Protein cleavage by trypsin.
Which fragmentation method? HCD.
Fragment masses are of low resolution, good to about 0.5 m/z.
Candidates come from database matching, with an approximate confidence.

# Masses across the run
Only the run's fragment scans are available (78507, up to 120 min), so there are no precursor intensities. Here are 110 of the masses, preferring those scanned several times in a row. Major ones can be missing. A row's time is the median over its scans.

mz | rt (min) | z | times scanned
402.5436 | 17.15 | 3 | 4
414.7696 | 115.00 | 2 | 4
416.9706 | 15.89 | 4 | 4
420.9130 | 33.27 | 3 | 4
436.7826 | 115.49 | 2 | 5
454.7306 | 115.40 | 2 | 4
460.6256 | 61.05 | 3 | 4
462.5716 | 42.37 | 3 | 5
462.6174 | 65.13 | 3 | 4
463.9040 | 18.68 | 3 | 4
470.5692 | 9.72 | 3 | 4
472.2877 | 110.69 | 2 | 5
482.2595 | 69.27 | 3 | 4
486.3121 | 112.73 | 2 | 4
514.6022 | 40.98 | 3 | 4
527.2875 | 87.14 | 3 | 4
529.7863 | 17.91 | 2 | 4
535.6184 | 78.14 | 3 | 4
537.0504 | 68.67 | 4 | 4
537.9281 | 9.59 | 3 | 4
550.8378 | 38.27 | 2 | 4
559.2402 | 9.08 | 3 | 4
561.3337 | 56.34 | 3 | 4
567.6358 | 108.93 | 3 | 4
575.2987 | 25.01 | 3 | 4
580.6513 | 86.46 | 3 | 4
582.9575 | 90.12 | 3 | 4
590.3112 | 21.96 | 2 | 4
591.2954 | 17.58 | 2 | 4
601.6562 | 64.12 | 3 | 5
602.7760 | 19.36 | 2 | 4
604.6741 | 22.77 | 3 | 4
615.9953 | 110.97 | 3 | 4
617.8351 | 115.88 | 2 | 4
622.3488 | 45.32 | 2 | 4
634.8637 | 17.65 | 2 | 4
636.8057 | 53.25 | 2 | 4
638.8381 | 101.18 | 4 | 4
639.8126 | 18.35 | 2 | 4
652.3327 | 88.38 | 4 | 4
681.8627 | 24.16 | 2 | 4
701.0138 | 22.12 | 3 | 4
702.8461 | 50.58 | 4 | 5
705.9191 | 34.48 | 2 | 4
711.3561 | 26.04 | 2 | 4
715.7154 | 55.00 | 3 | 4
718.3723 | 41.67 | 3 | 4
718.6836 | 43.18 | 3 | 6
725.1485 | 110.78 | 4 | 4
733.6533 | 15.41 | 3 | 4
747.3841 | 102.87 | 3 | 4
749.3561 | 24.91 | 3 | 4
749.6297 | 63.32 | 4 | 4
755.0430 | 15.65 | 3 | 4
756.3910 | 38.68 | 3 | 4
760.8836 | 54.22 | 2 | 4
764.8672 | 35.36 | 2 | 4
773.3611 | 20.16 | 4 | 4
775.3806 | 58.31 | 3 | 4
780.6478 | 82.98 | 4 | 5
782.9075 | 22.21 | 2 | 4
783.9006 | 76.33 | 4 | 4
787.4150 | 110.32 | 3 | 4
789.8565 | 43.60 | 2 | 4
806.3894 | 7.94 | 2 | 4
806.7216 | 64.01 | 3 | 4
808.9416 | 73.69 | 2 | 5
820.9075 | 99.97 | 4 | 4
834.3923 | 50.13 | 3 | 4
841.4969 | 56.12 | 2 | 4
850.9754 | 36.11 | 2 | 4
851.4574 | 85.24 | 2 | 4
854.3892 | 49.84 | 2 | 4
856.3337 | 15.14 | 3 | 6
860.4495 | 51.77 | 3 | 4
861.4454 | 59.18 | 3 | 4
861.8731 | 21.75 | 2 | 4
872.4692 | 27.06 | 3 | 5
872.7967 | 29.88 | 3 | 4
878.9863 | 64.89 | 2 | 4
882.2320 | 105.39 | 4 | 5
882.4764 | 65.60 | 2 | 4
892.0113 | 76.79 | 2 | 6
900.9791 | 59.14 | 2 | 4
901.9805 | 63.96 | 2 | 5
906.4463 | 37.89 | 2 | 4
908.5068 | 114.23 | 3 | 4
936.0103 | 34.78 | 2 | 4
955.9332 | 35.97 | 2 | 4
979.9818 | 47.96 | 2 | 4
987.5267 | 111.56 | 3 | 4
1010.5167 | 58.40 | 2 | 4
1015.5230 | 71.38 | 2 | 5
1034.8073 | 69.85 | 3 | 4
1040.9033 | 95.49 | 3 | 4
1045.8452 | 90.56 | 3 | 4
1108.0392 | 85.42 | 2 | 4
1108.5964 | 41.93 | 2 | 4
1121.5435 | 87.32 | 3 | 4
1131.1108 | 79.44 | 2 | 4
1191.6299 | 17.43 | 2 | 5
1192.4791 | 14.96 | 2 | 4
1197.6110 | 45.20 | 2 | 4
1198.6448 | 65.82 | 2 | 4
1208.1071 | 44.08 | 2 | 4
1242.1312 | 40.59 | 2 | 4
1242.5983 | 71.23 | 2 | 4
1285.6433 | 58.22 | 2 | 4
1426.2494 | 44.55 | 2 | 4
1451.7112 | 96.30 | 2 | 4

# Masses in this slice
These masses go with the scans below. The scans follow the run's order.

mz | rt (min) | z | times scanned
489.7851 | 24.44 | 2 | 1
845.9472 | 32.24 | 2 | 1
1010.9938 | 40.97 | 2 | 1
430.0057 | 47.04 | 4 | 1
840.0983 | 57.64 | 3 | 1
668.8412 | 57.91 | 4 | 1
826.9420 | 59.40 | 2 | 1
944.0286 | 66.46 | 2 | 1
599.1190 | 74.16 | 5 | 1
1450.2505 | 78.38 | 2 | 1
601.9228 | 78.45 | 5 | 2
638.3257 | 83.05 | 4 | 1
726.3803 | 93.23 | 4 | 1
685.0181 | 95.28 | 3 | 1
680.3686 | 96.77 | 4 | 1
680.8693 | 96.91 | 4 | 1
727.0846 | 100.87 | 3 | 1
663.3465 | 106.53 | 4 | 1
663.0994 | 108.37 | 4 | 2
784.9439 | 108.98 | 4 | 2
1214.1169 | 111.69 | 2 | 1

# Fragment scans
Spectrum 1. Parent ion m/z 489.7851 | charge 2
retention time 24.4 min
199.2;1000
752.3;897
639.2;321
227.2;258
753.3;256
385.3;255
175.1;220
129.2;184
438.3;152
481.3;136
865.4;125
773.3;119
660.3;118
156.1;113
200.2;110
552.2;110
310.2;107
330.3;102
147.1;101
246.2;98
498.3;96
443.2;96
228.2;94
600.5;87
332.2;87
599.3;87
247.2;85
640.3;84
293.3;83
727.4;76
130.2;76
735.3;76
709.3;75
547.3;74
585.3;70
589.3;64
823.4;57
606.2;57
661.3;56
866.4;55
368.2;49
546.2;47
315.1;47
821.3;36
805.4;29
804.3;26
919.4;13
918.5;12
Leading candidate: LILSNQYK
Confidence: very strong
Fragment annotation: 199.2 [a2], 752.3 [y6], 639.2 [y5], 227.2 [b2], 753.3 [y6 13C], 438.3 [y3], 865.4 [y7], 552.2 [y4], 310.2 [y2], 147.1 [y1], 640.3 [y5 13C], 735.3 [y6-NH3], 866.4 [y7 13C]

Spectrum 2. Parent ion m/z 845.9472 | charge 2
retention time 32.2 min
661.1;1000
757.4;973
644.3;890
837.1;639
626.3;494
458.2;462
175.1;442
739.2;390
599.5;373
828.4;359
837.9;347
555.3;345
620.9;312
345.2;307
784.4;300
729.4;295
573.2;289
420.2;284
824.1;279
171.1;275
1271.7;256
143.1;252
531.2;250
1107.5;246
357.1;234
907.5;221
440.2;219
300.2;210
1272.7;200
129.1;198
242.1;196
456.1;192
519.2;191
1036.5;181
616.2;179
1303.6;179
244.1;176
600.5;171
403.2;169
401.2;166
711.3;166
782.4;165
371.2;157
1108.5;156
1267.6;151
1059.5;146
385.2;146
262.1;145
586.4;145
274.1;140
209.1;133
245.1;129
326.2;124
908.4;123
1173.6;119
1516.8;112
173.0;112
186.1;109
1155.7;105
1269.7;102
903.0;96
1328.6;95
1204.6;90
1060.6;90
Leading candidate: AVAEGRAEQFLVGTSR
Confidence: very strong
Fragment annotation: 661.1 [y12 2+], 837.1 [prec-H2O 2+], 175.1 [y1], 345.2 [y3-H2O], 784.4 [b8], 420.2 [y4], 171.1 [b2], 1271.7 [b12], 143.1 [a2], 1107.5 [y10], 907.5 [y8], 1272.7 [b12 13C], 242.1 [b3], 519.2 [y5], 1036.5 [y9], 244.1 [y2-H2O], 403.2 [y4-NH3], 371.2 [b4], 1108.5 [y10 13C], 1059.5 [b10], 262.1 [y2], 908.4 [y8 13C], 1516.8 [b15], 1328.6 [b13], 1060.6 [b10 13C]

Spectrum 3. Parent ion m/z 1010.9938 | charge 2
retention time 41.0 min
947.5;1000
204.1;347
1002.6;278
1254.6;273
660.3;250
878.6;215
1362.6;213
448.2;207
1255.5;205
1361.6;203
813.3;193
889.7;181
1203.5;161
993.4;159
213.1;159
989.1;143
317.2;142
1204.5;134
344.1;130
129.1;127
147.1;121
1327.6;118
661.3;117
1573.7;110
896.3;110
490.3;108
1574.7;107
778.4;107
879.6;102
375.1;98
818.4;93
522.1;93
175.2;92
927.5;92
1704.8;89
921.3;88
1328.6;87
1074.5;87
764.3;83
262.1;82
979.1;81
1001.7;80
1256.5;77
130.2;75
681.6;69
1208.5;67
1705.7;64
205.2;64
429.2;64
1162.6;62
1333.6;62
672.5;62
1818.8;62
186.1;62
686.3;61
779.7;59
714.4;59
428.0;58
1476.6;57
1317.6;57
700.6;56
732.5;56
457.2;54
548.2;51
Leading candidate: TENNRVVNFEGTPDMIGK
Confidence: very strong
Fragment annotation: 947.5 [y9], 204.1 [y2], 660.3 [y6], 1362.6 [b12 13C], 448.2 [y4], 1361.6 [b12], 813.3 [b7], 1203.5 [b10], 213.1 [b2-H2O], 317.2 [y3], 1204.5 [b10 13C], 129.1 [y1-H2O], 147.1 [y1], 661.3 [y6 13C], 1573.7 [b14], 1574.7 [b14 13C], 818.4 [y8], 927.5 [b8], 1704.8 [b15], 1074.5 [b9], 1208.5 [y11], 1705.7 [b15 13C], 1333.6 [a12], 186.1 [y2-H2O], 686.3 [a6], 714.4 [b6], 548.2 [y10 2+]

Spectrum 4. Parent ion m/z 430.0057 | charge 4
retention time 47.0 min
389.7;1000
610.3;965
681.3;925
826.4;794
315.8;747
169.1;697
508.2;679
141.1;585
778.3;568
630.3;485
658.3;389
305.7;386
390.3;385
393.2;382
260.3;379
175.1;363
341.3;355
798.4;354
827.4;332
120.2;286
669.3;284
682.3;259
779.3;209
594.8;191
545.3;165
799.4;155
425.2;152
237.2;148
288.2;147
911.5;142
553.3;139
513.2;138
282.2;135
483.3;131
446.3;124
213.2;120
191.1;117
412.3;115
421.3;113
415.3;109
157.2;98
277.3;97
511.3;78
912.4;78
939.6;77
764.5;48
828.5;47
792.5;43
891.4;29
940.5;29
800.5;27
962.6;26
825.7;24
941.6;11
Leading candidate: FALRGIPALPAGGAHIR
Confidence: very strong
Fragment annotation: 389.7 [y8 2+], 610.3 [y6], 681.3 [y7], 826.4 [b8], 778.3 [y8], 658.3 [b6], 305.7 [y6 2+], 260.3 [y8 3+], 175.1 [y1], 341.3 [y7 2+], 827.4 [b8 13C], 682.3 [y7 13C], 779.3 [y8 13C], 545.3 [b5], 425.2 [y3], 288.2 [y2], 553.3 [y5], 446.3 [y9 2+], 213.2 [y3 2+], 191.1 [a2], 277.3 [y5 2+], 939.6 [b9], 891.4 [y9], 940.5 [b9 13C], 962.6 [y10]

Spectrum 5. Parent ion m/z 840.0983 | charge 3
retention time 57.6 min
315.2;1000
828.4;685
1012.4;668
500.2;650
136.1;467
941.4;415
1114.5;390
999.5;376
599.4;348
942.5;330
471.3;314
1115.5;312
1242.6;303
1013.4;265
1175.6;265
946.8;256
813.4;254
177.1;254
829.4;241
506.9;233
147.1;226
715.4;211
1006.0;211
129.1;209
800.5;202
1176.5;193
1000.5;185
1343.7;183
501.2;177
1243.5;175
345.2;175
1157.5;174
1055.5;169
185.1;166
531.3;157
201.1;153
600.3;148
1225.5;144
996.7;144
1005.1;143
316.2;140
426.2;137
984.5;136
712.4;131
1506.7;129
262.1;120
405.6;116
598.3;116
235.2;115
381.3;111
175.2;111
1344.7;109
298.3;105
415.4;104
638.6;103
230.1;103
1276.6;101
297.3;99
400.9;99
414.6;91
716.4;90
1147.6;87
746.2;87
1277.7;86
Leading candidate: GDRTTPSIIAYTQDGETLVGQPAK
Confidence: very strong
Fragment annotation: 315.2 [y3], 828.4 [b8], 1012.4 [b10], 500.2 [y5], 136.1 [imm(Y)], 941.4 [b9], 1114.5 [y11], 999.5 [y10], 599.4 [y6], 942.5 [y9], 471.3 [b9 2+], 1115.5 [y11 13C], 1242.6 [y12], 1013.4 [b10 13C], 1175.6 [b11], 813.4 [y8], 829.4 [b8 13C], 506.9 [b10 2+], 147.1 [y1], 715.4 [b7], 129.1 [y1-H2O], 1176.5 [b11 13C], 1000.5 [y10 13C], 1343.7 [y13], 501.2 [y5 13C], 1243.5 [y12 13C], 1157.5 [b11-H2O], 531.3 [b5], 201.1 [y2-NH3], 600.3 [y6 13C], 1225.5 [y12-NH3], 426.2 [y4-NH3], 984.5 [a10], 712.4 [y7], 1506.7 [y14], 1344.7 [y13 13C], 1276.6 [b12], 414.6 [b8 2+], 716.4 [b7 13C], 1277.7 [b12 13C]

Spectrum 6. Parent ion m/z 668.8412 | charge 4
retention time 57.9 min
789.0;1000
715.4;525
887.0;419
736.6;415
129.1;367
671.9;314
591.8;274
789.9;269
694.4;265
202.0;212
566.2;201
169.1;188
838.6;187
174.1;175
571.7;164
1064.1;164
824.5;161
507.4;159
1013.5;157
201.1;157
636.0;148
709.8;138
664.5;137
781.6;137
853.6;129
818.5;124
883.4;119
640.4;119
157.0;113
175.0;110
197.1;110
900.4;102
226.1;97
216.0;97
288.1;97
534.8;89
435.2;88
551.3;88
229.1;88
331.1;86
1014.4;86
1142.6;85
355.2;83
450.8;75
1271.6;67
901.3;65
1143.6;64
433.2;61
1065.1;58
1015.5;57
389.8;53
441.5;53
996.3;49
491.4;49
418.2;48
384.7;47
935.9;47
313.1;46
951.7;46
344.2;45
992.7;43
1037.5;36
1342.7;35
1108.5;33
Leading candidate: NSESKPKEPAFSPEEGYVKMFLR with an M+2 precursor
Confidence: very strong
Fragment annotation: 694.4 [y5], 202.0 [b2], 566.2 [y4], 174.1 [a2], 571.7 [y9 2+], 507.4 [y8 2+], 1013.5 [y8], 883.4 [b8-NH3], 157.0 [y1-H2O], 900.4 [b8], 288.1 [y2], 534.8 [b10 2+], 435.2 [y3], 331.1 [b3], 1142.6 [y9], 450.8 [b8 2+], 1271.6 [y10], 901.3 [b8 13C], 1143.6 [y9 13C], 313.1 [b3-H2O]

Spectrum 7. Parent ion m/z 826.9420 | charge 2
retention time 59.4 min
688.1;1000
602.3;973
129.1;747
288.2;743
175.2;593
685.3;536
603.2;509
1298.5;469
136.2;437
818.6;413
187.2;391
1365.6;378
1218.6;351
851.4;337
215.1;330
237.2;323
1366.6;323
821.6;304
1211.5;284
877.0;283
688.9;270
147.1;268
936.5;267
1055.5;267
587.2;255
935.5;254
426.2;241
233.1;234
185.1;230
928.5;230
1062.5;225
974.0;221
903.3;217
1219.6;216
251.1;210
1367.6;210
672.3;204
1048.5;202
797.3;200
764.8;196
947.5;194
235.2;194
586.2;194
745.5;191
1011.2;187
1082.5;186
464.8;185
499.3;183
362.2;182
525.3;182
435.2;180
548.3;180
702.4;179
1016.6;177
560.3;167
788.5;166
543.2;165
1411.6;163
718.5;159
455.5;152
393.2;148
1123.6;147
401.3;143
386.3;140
Leading candidate: YDRGILANYGIELR
Confidence: very strong
Fragment annotation: 688.1 [y12 2+], 288.2 [y2], 175.2 [y1], 1365.6 [b12], 1218.6 [y11], 1366.6 [b12 13C], 587.2 [b5-H2O or y5], 935.5 [y8], 251.1 [a2], 1048.5 [y9 or b9-H2O], 745.5 [y13 2+], 435.2 [b3], 1123.6 [b10]

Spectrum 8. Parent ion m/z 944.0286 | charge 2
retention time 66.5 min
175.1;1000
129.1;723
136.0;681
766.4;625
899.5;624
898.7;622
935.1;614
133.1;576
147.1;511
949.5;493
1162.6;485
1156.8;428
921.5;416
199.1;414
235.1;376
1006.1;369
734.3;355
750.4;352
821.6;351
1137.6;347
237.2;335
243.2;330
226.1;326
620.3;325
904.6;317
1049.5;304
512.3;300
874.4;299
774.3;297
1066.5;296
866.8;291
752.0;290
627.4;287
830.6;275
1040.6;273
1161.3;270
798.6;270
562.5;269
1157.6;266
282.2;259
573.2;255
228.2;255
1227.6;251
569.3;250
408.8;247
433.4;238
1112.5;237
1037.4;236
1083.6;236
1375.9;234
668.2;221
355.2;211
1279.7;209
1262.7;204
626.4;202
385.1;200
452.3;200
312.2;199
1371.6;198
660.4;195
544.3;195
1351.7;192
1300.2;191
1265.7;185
Leading candidate: LIERNVIEVAPLAYMR
Confidence: very strong
Fragment annotation: 175.1 [y1], 136.0 [imm(Y)], 766.4 [y13 2+], 935.1 [prec-H2O 2+], 949.5 [b8-H2O], 1162.6 [y10], 199.1 [a2], 750.4 [y6], 1137.6 [b10], 1049.5 [y9], 512.3 [b4], 1066.5 [b9], 569.3 [b10 2+], 626.4 [b5]

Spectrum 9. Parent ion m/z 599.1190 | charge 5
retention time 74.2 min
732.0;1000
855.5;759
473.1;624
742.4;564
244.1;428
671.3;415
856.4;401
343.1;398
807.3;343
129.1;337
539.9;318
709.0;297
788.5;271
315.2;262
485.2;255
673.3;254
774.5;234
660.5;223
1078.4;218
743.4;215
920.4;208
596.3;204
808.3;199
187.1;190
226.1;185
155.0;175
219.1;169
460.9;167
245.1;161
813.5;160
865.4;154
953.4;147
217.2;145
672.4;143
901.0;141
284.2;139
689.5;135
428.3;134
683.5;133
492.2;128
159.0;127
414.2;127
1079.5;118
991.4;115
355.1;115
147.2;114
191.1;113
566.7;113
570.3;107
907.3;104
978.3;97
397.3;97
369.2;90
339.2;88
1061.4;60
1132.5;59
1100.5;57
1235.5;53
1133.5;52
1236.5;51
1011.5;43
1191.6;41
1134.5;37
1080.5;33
Leading candidate: KVADALANAAGHLDDLPGALSALSDLHAHK
Confidence: very strong
Fragment annotation: 732.0 [b15 2+], 807.3 [y7], 129.1 [y1-H2O], 539.9 [y10 2+], 709.0 [y14 2+], 788.5 [b16 2+], 485.2 [b5], 660.5 [y13 2+], 1078.4 [y10], 920.4 [y8], 596.3 [y11 2+], 808.3 [y7 13C], 460.9 [y8 2+], 865.4 [b18 2+], 901.0 [b19 2+], 284.2 [y2], 492.2 [y4], 414.2 [b4], 1079.5 [y10 13C], 991.4 [y9], 355.1 [y3], 147.2 [y1], 570.3 [a6], 1061.4 [y10-NH3], 1191.6 [y11]

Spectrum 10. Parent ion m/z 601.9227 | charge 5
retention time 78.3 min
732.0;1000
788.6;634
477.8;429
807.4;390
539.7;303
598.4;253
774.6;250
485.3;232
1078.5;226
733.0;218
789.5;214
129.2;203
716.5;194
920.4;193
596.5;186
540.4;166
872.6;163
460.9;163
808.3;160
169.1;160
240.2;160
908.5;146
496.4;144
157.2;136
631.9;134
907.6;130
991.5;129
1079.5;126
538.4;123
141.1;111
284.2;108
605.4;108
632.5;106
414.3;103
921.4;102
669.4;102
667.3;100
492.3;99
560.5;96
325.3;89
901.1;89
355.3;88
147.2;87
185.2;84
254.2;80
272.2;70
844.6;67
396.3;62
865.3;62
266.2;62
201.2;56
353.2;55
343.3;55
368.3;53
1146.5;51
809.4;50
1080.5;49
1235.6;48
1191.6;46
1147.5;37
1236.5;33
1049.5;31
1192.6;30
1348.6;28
Leading candidate: unassigned

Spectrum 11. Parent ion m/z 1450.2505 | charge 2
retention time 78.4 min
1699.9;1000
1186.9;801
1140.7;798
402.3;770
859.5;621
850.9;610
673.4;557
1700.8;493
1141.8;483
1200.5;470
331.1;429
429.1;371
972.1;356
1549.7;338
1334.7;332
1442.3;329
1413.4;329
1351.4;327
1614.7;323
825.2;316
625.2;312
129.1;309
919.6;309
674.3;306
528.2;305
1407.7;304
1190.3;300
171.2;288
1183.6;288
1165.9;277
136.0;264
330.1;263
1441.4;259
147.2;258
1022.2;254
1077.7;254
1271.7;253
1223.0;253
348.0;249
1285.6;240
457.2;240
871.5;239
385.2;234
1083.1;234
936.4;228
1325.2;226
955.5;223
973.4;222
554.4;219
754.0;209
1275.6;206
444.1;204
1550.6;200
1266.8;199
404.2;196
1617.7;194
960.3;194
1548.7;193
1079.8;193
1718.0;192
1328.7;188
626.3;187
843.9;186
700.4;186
Leading candidate: VVEEAPSIFLDPETRQAMGEQAVALAK
Confidence: strong
Fragment annotation: 1699.9 [y16], 1186.9 [y22 2+], 402.3 [y4], 850.9 [y16 2+], 1700.8 [y16 13C], 1200.5 [b11], 331.1 [y3], 429.1 [a4], 1351.4 [y25 2+], 825.2 [b8], 625.2 [b6], 129.1 [y1-H2O], 528.2 [b5], 171.2 [a2], 1441.4 [prec-H2O 2+], 147.2 [y1], 457.2 [b4], 385.2 [y4-NH3], 955.5 [y18-H2O 2+ or b9-NH3], 554.4 [y6-H2O], 700.4 [y7]

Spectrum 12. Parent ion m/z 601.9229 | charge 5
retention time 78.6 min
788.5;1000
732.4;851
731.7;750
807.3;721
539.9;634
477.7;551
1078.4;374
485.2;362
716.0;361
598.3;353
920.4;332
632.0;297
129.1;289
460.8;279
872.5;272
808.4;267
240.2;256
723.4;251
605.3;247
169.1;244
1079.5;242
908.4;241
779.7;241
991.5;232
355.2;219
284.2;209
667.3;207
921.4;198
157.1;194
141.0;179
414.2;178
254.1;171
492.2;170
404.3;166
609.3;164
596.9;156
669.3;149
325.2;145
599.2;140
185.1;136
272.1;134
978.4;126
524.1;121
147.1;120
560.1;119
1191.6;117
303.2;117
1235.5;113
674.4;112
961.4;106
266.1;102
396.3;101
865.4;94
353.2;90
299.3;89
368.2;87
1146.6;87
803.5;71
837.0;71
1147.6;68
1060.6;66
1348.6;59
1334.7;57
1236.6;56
Leading candidate: unassigned

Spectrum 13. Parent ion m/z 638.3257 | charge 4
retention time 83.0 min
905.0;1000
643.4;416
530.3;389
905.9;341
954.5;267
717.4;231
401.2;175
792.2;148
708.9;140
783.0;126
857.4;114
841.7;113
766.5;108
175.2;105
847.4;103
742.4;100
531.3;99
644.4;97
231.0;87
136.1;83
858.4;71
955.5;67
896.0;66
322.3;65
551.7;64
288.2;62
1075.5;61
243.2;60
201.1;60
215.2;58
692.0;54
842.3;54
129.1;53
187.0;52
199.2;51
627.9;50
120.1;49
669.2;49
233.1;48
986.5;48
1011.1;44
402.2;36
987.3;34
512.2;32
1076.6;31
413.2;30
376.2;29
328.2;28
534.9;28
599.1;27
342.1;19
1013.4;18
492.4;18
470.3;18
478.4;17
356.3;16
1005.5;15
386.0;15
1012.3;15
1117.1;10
Leading candidate: YNPGRVSRGDMLSMEDVLEILR
Confidence: very strong
Fragment annotation: 905.0 [b16 2+], 643.4 [y5], 530.3 [y4], 954.5 [b17 2+], 717.4 [b13 2+], 401.2 [y3], 783.0 [b14 2+], 857.4 [y7], 175.2 [y1], 847.4 [b15 2+], 742.4 [y6], 531.3 [y4 13C], 644.4 [y5 13C], 136.1 [imm(Y)], 858.4 [y7 13C], 896.0 [b16-H2O 2+], 322.3 [y5 2+], 551.7 [b10 2+], 288.2 [y2], 1075.5 [b19 2+], 201.1 [y3 2+], 669.2 [b6-H2O], 986.5 [y8], 1011.1 [b18 2+], 402.2 [y3 13C], 512.2 [y4-H2O]

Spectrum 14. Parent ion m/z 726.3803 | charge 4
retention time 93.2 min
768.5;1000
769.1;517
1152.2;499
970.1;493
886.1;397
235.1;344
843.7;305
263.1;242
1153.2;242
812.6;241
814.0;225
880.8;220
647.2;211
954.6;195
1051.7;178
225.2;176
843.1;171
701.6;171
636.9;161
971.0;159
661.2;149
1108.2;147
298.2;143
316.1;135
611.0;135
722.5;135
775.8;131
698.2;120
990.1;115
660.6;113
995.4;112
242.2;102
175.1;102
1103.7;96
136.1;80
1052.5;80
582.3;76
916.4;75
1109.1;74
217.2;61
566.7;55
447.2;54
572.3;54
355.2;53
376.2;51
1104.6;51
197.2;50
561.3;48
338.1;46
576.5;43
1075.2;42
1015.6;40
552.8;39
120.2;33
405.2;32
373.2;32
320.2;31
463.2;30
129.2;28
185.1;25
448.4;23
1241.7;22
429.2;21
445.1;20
Leading candidate: DFLSHPGGIAHFEQLRLFFESSLVR
Confidence: very strong
Fragment annotation: 768.5 [y20 3+], 769.1 [b14 2+], 1152.2 [y20 2+], 886.1 [y14 2+], 235.1 [a2], 263.1 [b2], 812.6 [y13 2+], 880.8 [y23 3+], 954.6 [y15 2+], 636.9 [y15 3+], 698.2 [y17 3+], 990.1 [y16 2+], 660.6 [y16 3+], 995.4 [b10], 175.1 [y1], 1103.7 [y19 2+], 582.3 [b5-H2O], 566.7 [b11 2+], 572.3 [a5], 376.2 [b3], 561.3 [y5], 1075.2 [y18 2+], 120.2 [imm(F)], 463.2 [b4], 445.1 [b4-H2O]

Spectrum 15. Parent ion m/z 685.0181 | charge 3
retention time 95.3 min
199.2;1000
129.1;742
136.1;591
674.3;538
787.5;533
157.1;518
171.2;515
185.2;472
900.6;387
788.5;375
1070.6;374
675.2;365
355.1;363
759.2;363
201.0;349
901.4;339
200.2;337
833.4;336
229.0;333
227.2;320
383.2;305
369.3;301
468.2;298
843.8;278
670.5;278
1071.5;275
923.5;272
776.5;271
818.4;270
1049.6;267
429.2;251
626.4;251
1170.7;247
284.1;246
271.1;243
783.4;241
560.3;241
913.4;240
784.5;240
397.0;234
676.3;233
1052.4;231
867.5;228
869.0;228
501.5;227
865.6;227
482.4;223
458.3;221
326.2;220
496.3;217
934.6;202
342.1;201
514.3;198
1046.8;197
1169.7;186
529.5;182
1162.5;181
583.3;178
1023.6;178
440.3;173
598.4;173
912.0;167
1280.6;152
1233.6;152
Leading candidate: ALMATEGVNIEFTDSGIKR with an M+1 precursor
Confidence: strong
Other contenders: ALMATEGVN[Deamidated]IEFTDSGIKR (very weak)
The 1 Da shift has two readings: isotope or deamidation.
Fragment annotation for the leading candidate: 674.3 [b7], 157.1 [a2 or y1-H2O], 185.2 [b2], 833.4 [y15 2+], 369.3 [b4-H2O], 923.5 [y8], 776.5 [y7], 783.4 [y14 2+], 560.3 [y5], 1052.4 [y9], 869.0 [y16 2+], 934.6 [y17 2+], 583.3 [y10 2+]

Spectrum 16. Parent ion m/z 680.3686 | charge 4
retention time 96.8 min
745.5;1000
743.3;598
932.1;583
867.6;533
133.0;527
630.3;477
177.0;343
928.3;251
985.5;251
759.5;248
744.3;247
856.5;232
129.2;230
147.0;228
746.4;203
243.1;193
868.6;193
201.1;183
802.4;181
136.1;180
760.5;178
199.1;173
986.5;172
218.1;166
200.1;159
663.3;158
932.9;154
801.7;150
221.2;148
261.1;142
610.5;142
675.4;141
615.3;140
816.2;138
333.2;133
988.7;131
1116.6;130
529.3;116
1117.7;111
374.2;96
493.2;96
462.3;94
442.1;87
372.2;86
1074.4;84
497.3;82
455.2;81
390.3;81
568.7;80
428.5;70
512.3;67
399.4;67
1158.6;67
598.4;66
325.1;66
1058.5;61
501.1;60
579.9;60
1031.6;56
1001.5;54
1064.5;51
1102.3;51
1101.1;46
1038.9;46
Leading candidate: RLATMGLIEMIPWRGVFLTAEGEK
Confidence: very strong
Fragment annotation: 745.5 [y13 2+], 743.3 [b7], 932.1 [y16 2+], 867.6 [y15 2+], 630.3 [b6], 985.5 [b9], 744.3 [b7 13C], 856.5 [b8], 147.0 [y1], 802.4 [y14 2+], 615.3 [b11 2+], 333.2 [y3], 988.7 [y17 2+], 1116.6 [b10], 1117.7 [b10 13C], 374.2 [y7 2+], 493.2 [b9 2+], 462.3 [y4], 442.1 [b4], 372.2 [b7 2+], 497.3 [y9 2+ or y13 3+], 1064.5 [y19-H2O 2+]

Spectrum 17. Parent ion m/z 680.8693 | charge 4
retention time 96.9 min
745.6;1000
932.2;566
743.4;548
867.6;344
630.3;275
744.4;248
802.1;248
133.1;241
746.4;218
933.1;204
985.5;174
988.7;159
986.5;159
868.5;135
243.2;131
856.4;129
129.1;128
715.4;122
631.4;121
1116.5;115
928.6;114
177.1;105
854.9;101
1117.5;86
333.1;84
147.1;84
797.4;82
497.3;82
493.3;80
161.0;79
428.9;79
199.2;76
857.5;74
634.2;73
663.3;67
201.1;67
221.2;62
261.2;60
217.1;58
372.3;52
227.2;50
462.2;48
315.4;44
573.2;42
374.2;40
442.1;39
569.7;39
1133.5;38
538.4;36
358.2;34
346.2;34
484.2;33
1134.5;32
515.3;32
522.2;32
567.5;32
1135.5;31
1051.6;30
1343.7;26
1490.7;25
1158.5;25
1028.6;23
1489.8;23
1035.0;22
Leading candidate: RLATMGLIEMIPWRGVFLTAEGEK with an M+2 precursor
Confidence: very strong
Fragment annotation: 745.6 [y13 2+], 932.2 [y16 2+], 743.4 [b7], 867.6 [y15 2+], 630.3 [b6], 744.4 [b7 13C], 802.1 [y14 2+], 985.5 [b9], 988.7 [y17 2+], 856.4 [b8], 129.1 [a1 or y1-H2O], 715.4 [a7], 631.4 [b6 13C], 1116.5 [b10], 1117.5 [b10 13C], 333.1 [y3], 147.1 [y1], 497.3 [y9 2+ or y13 3+], 493.3 [b9 2+], 428.9 [b8 2+], 857.5 [b8 13C], 634.2 [y6], 372.3 [b7 2+], 462.2 [y4], 573.2 [b5], 374.2 [y7 2+], 442.1 [b4], 1490.7 [y13 13C], 1489.8 [y13]

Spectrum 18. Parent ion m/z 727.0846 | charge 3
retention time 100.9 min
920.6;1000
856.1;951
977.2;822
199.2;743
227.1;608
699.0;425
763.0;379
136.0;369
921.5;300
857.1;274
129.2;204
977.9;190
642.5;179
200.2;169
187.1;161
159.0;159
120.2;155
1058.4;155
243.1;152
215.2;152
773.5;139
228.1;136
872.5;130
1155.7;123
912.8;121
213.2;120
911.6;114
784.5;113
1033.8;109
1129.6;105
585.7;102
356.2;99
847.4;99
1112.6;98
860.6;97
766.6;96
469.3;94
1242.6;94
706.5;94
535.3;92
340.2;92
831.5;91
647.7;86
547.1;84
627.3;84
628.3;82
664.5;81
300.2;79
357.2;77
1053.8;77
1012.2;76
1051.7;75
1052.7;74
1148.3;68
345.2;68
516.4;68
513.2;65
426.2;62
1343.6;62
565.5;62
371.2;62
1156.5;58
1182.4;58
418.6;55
Leading candidate: LLIEWQLLTWVRPGEAVR
Confidence: very strong
Fragment annotation: 920.6 [y15 2+], 856.1 [y14 2+], 977.2 [y16 2+], 199.2 [a2], 227.1 [b2], 699.0 [y12 2+], 763.0 [y13 2+], 642.5 [y11 2+], 159.0 [imm(W)], 911.6 [y15-H2O 2+], 784.5 [y7], 1033.8 [y17 2+], 585.7 [y10 2+], 469.3 [b4], 535.3 [y9 2+], 340.2 [b3], 547.1 [b9-H2O 2+], 1051.7 [y9-H2O], 345.2 [y3], 513.2 [y5-H2O]

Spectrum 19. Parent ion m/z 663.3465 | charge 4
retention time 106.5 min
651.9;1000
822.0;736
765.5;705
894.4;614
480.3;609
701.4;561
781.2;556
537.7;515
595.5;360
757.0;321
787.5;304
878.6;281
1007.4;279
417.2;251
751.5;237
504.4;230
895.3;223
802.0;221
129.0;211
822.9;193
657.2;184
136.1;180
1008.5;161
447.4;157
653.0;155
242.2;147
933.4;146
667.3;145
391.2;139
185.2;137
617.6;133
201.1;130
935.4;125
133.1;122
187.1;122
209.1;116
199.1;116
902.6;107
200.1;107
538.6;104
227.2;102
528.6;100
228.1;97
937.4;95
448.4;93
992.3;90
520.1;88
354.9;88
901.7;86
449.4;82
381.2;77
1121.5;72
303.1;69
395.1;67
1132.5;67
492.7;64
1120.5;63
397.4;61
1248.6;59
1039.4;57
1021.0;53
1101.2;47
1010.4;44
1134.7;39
Leading candidate: AHPDVFNILLQVLDDGRLTDGQGR with an M+1 precursor
Confidence: strong
Fragment annotation: 651.9 [y12 2+], 822.0 [y15 2+], 765.5 [y14 2+], 894.4 [b8], 480.3 [y9 2+], 701.4 [y13 2+], 781.2 [b7], 537.7 [y10 2+], 595.5 [y11 2+], 878.6 [y16 2+], 1007.4 [b9], 417.2 [y4], 504.4 [b9 2+], 895.3 [b8 13C], 1008.5 [b9 13C], 667.3 [b6], 391.2 [b7 2+], 935.4 [y17 2+], 209.1 [b2], 902.6 [y8], 992.3 [y18 2+], 520.1 [b5], 1120.5 [b10], 1248.6 [b11]

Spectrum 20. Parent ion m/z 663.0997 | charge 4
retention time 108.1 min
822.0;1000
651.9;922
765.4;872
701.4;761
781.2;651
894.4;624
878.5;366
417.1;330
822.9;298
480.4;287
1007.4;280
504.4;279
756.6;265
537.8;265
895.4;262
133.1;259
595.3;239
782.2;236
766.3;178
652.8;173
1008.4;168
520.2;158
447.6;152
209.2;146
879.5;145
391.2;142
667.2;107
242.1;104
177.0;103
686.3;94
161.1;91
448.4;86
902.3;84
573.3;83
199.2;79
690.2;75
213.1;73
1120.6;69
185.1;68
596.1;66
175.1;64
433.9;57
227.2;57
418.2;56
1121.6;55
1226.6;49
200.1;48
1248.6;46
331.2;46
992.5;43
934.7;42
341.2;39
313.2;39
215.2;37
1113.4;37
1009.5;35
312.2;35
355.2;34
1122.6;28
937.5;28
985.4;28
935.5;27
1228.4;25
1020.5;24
Leading candidate: AHPDVFNILLQVLDDGRLTDGQGR
Confidence: very strong
Fragment annotation: 822.0 [y15 2+], 651.9 [y12 2+], 765.4 [y14 2+], 701.4 [y13 2+], 781.2 [b7], 894.4 [b8], 878.5 [y16 2+], 417.1 [y4], 480.4 [y9 2+], 1007.4 [b9], 504.4 [b9 2+], 537.8 [y10 2+], 895.4 [b8 13C], 595.3 [y11 2+], 782.2 [b7 13C], 1008.4 [b9 13C], 520.2 [b5], 447.6 [b8 2+], 209.2 [y4 2+ or b2], 391.2 [b7 2+], 667.2 [b6], 902.3 [y8], 1120.6 [b10], 175.1 [y1], 418.2 [y4 13C], 1121.6 [b10 13C], 1248.6 [b11], 992.5 [y18 2+]

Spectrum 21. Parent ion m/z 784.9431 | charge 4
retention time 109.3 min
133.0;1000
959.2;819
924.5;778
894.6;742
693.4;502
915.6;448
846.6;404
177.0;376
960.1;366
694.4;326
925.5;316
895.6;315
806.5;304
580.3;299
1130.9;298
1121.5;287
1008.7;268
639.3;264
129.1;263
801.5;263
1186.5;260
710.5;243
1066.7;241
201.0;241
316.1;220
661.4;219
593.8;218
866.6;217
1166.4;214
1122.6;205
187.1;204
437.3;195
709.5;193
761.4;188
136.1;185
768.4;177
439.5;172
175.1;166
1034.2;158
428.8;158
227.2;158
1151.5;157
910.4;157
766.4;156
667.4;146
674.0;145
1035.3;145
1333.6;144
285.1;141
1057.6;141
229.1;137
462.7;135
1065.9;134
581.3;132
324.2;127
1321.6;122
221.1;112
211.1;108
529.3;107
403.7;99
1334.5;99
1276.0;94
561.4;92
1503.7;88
Leading candidate: AGKPLLIIAEDVEGEALATLVVNTM[Oxidation]RGIVK
Confidence: strong
Fragment annotation: 959.2 [y18 2+], 894.6 [y17 2+], 693.4 [b7], 806.5 [b8], 580.3 [b6], 1130.9 [y21 2+], 1121.5 [b11 or y21-H2O 2+], 1008.7 [y19 2+], 801.5 [y15 2+], 1166.4 [y22 2+], 709.5 [y13 2+], 768.4 [b15 2+], 439.5 [b9 2+], 674.0 [y12 2+], 229.1 [a3 or y2-NH3], 1065.9 [y20 2+], 581.3 [b6 13C], 403.7 [b8 2+], 561.4 [b11 2+]

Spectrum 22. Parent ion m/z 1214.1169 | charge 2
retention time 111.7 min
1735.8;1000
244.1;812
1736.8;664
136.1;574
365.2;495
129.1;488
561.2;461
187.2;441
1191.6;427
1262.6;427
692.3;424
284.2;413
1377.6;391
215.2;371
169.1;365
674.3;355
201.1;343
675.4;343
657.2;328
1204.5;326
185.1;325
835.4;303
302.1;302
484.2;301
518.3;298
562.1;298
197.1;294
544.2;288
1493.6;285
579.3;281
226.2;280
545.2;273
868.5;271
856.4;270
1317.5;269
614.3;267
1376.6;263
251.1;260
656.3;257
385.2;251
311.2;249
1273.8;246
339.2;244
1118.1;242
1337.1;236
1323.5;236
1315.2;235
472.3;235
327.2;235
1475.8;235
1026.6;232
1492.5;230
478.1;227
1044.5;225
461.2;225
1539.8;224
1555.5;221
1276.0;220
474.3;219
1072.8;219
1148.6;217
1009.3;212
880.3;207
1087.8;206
Leading candidate: TISYNLPVYNAFGMIEQEIPK
Confidence: very strong
Fragment annotation: 1735.8 [y15], 244.1 [y2], 1736.8 [y15 13C], 136.1 [imm(Y)], 129.1 [y1-H2O], 561.2 [b5-H2O], 187.2 [a2], 1191.6 [y10], 1262.6 [y11], 692.3 [b6], 284.2 [b3-H2O], 215.2 [b2], 674.3 [b6-H2O], 302.1 [b3], 197.1 [b2-H2O], 579.3 [b5], 226.2 [y2-H2O], 868.5 [y15 2+], 856.4 [y7], 614.3 [y5], 1376.6 [y12], 339.2 [y3-H2O], 1026.6 [y9-H2O], 1044.5 [y9], 1539.8 [y13], 1148.6 [b10-NH3]

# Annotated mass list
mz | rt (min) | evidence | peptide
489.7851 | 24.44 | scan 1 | LILSNQYK
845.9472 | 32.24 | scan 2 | AVAEGRAEQFLVGTSR
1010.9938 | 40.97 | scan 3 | TENNRVVNFEGTPDMIGK
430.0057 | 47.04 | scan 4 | FALRGIPALPAGGAHIR
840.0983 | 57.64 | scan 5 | GDRTTPSIIAYTQDGETLVGQPAK
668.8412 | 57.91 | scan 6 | NSESKPKEPAFSPEEGYVKMFLR with an M+2 precursor
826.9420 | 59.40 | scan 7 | YDRGILANYGIELR
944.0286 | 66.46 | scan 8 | LIERNVIEVAPLAYMR
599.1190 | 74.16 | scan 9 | KVADALANAAGHLDDLPGALSALSDLHAHK
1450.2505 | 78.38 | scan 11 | VVEEAPSIFLDPETRQAMGEQAVALAK
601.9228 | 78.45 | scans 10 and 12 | no label
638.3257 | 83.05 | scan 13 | YNPGRVSRGDMLSMEDVLEILR
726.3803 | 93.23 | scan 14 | DFLSHPGGIAHFEQLRLFFESSLVR
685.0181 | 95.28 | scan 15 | ALMATEGVNIEFTDSGIKR with an M+1 precursor
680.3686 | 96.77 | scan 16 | RLATMGLIEMIPWRGVFLTAEGEK
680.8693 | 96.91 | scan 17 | RLATMGLIEMIPWRGVFLTAEGEK with an M+2 precursor
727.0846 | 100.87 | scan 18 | LLIEWQLLTWVRPGEAVR
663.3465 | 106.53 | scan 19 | AHPDVFNILLQVLDDGRLTDGQGR with an M+1 precursor
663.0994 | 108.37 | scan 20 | AHPDVFNILLQVLDDGRLTDGQGR
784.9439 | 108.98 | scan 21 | AGKPLLIIAEDVEGEALATLVVNTM[Oxidation]RGIVK
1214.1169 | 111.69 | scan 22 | TISYNLPVYNAFGMIEQEIPK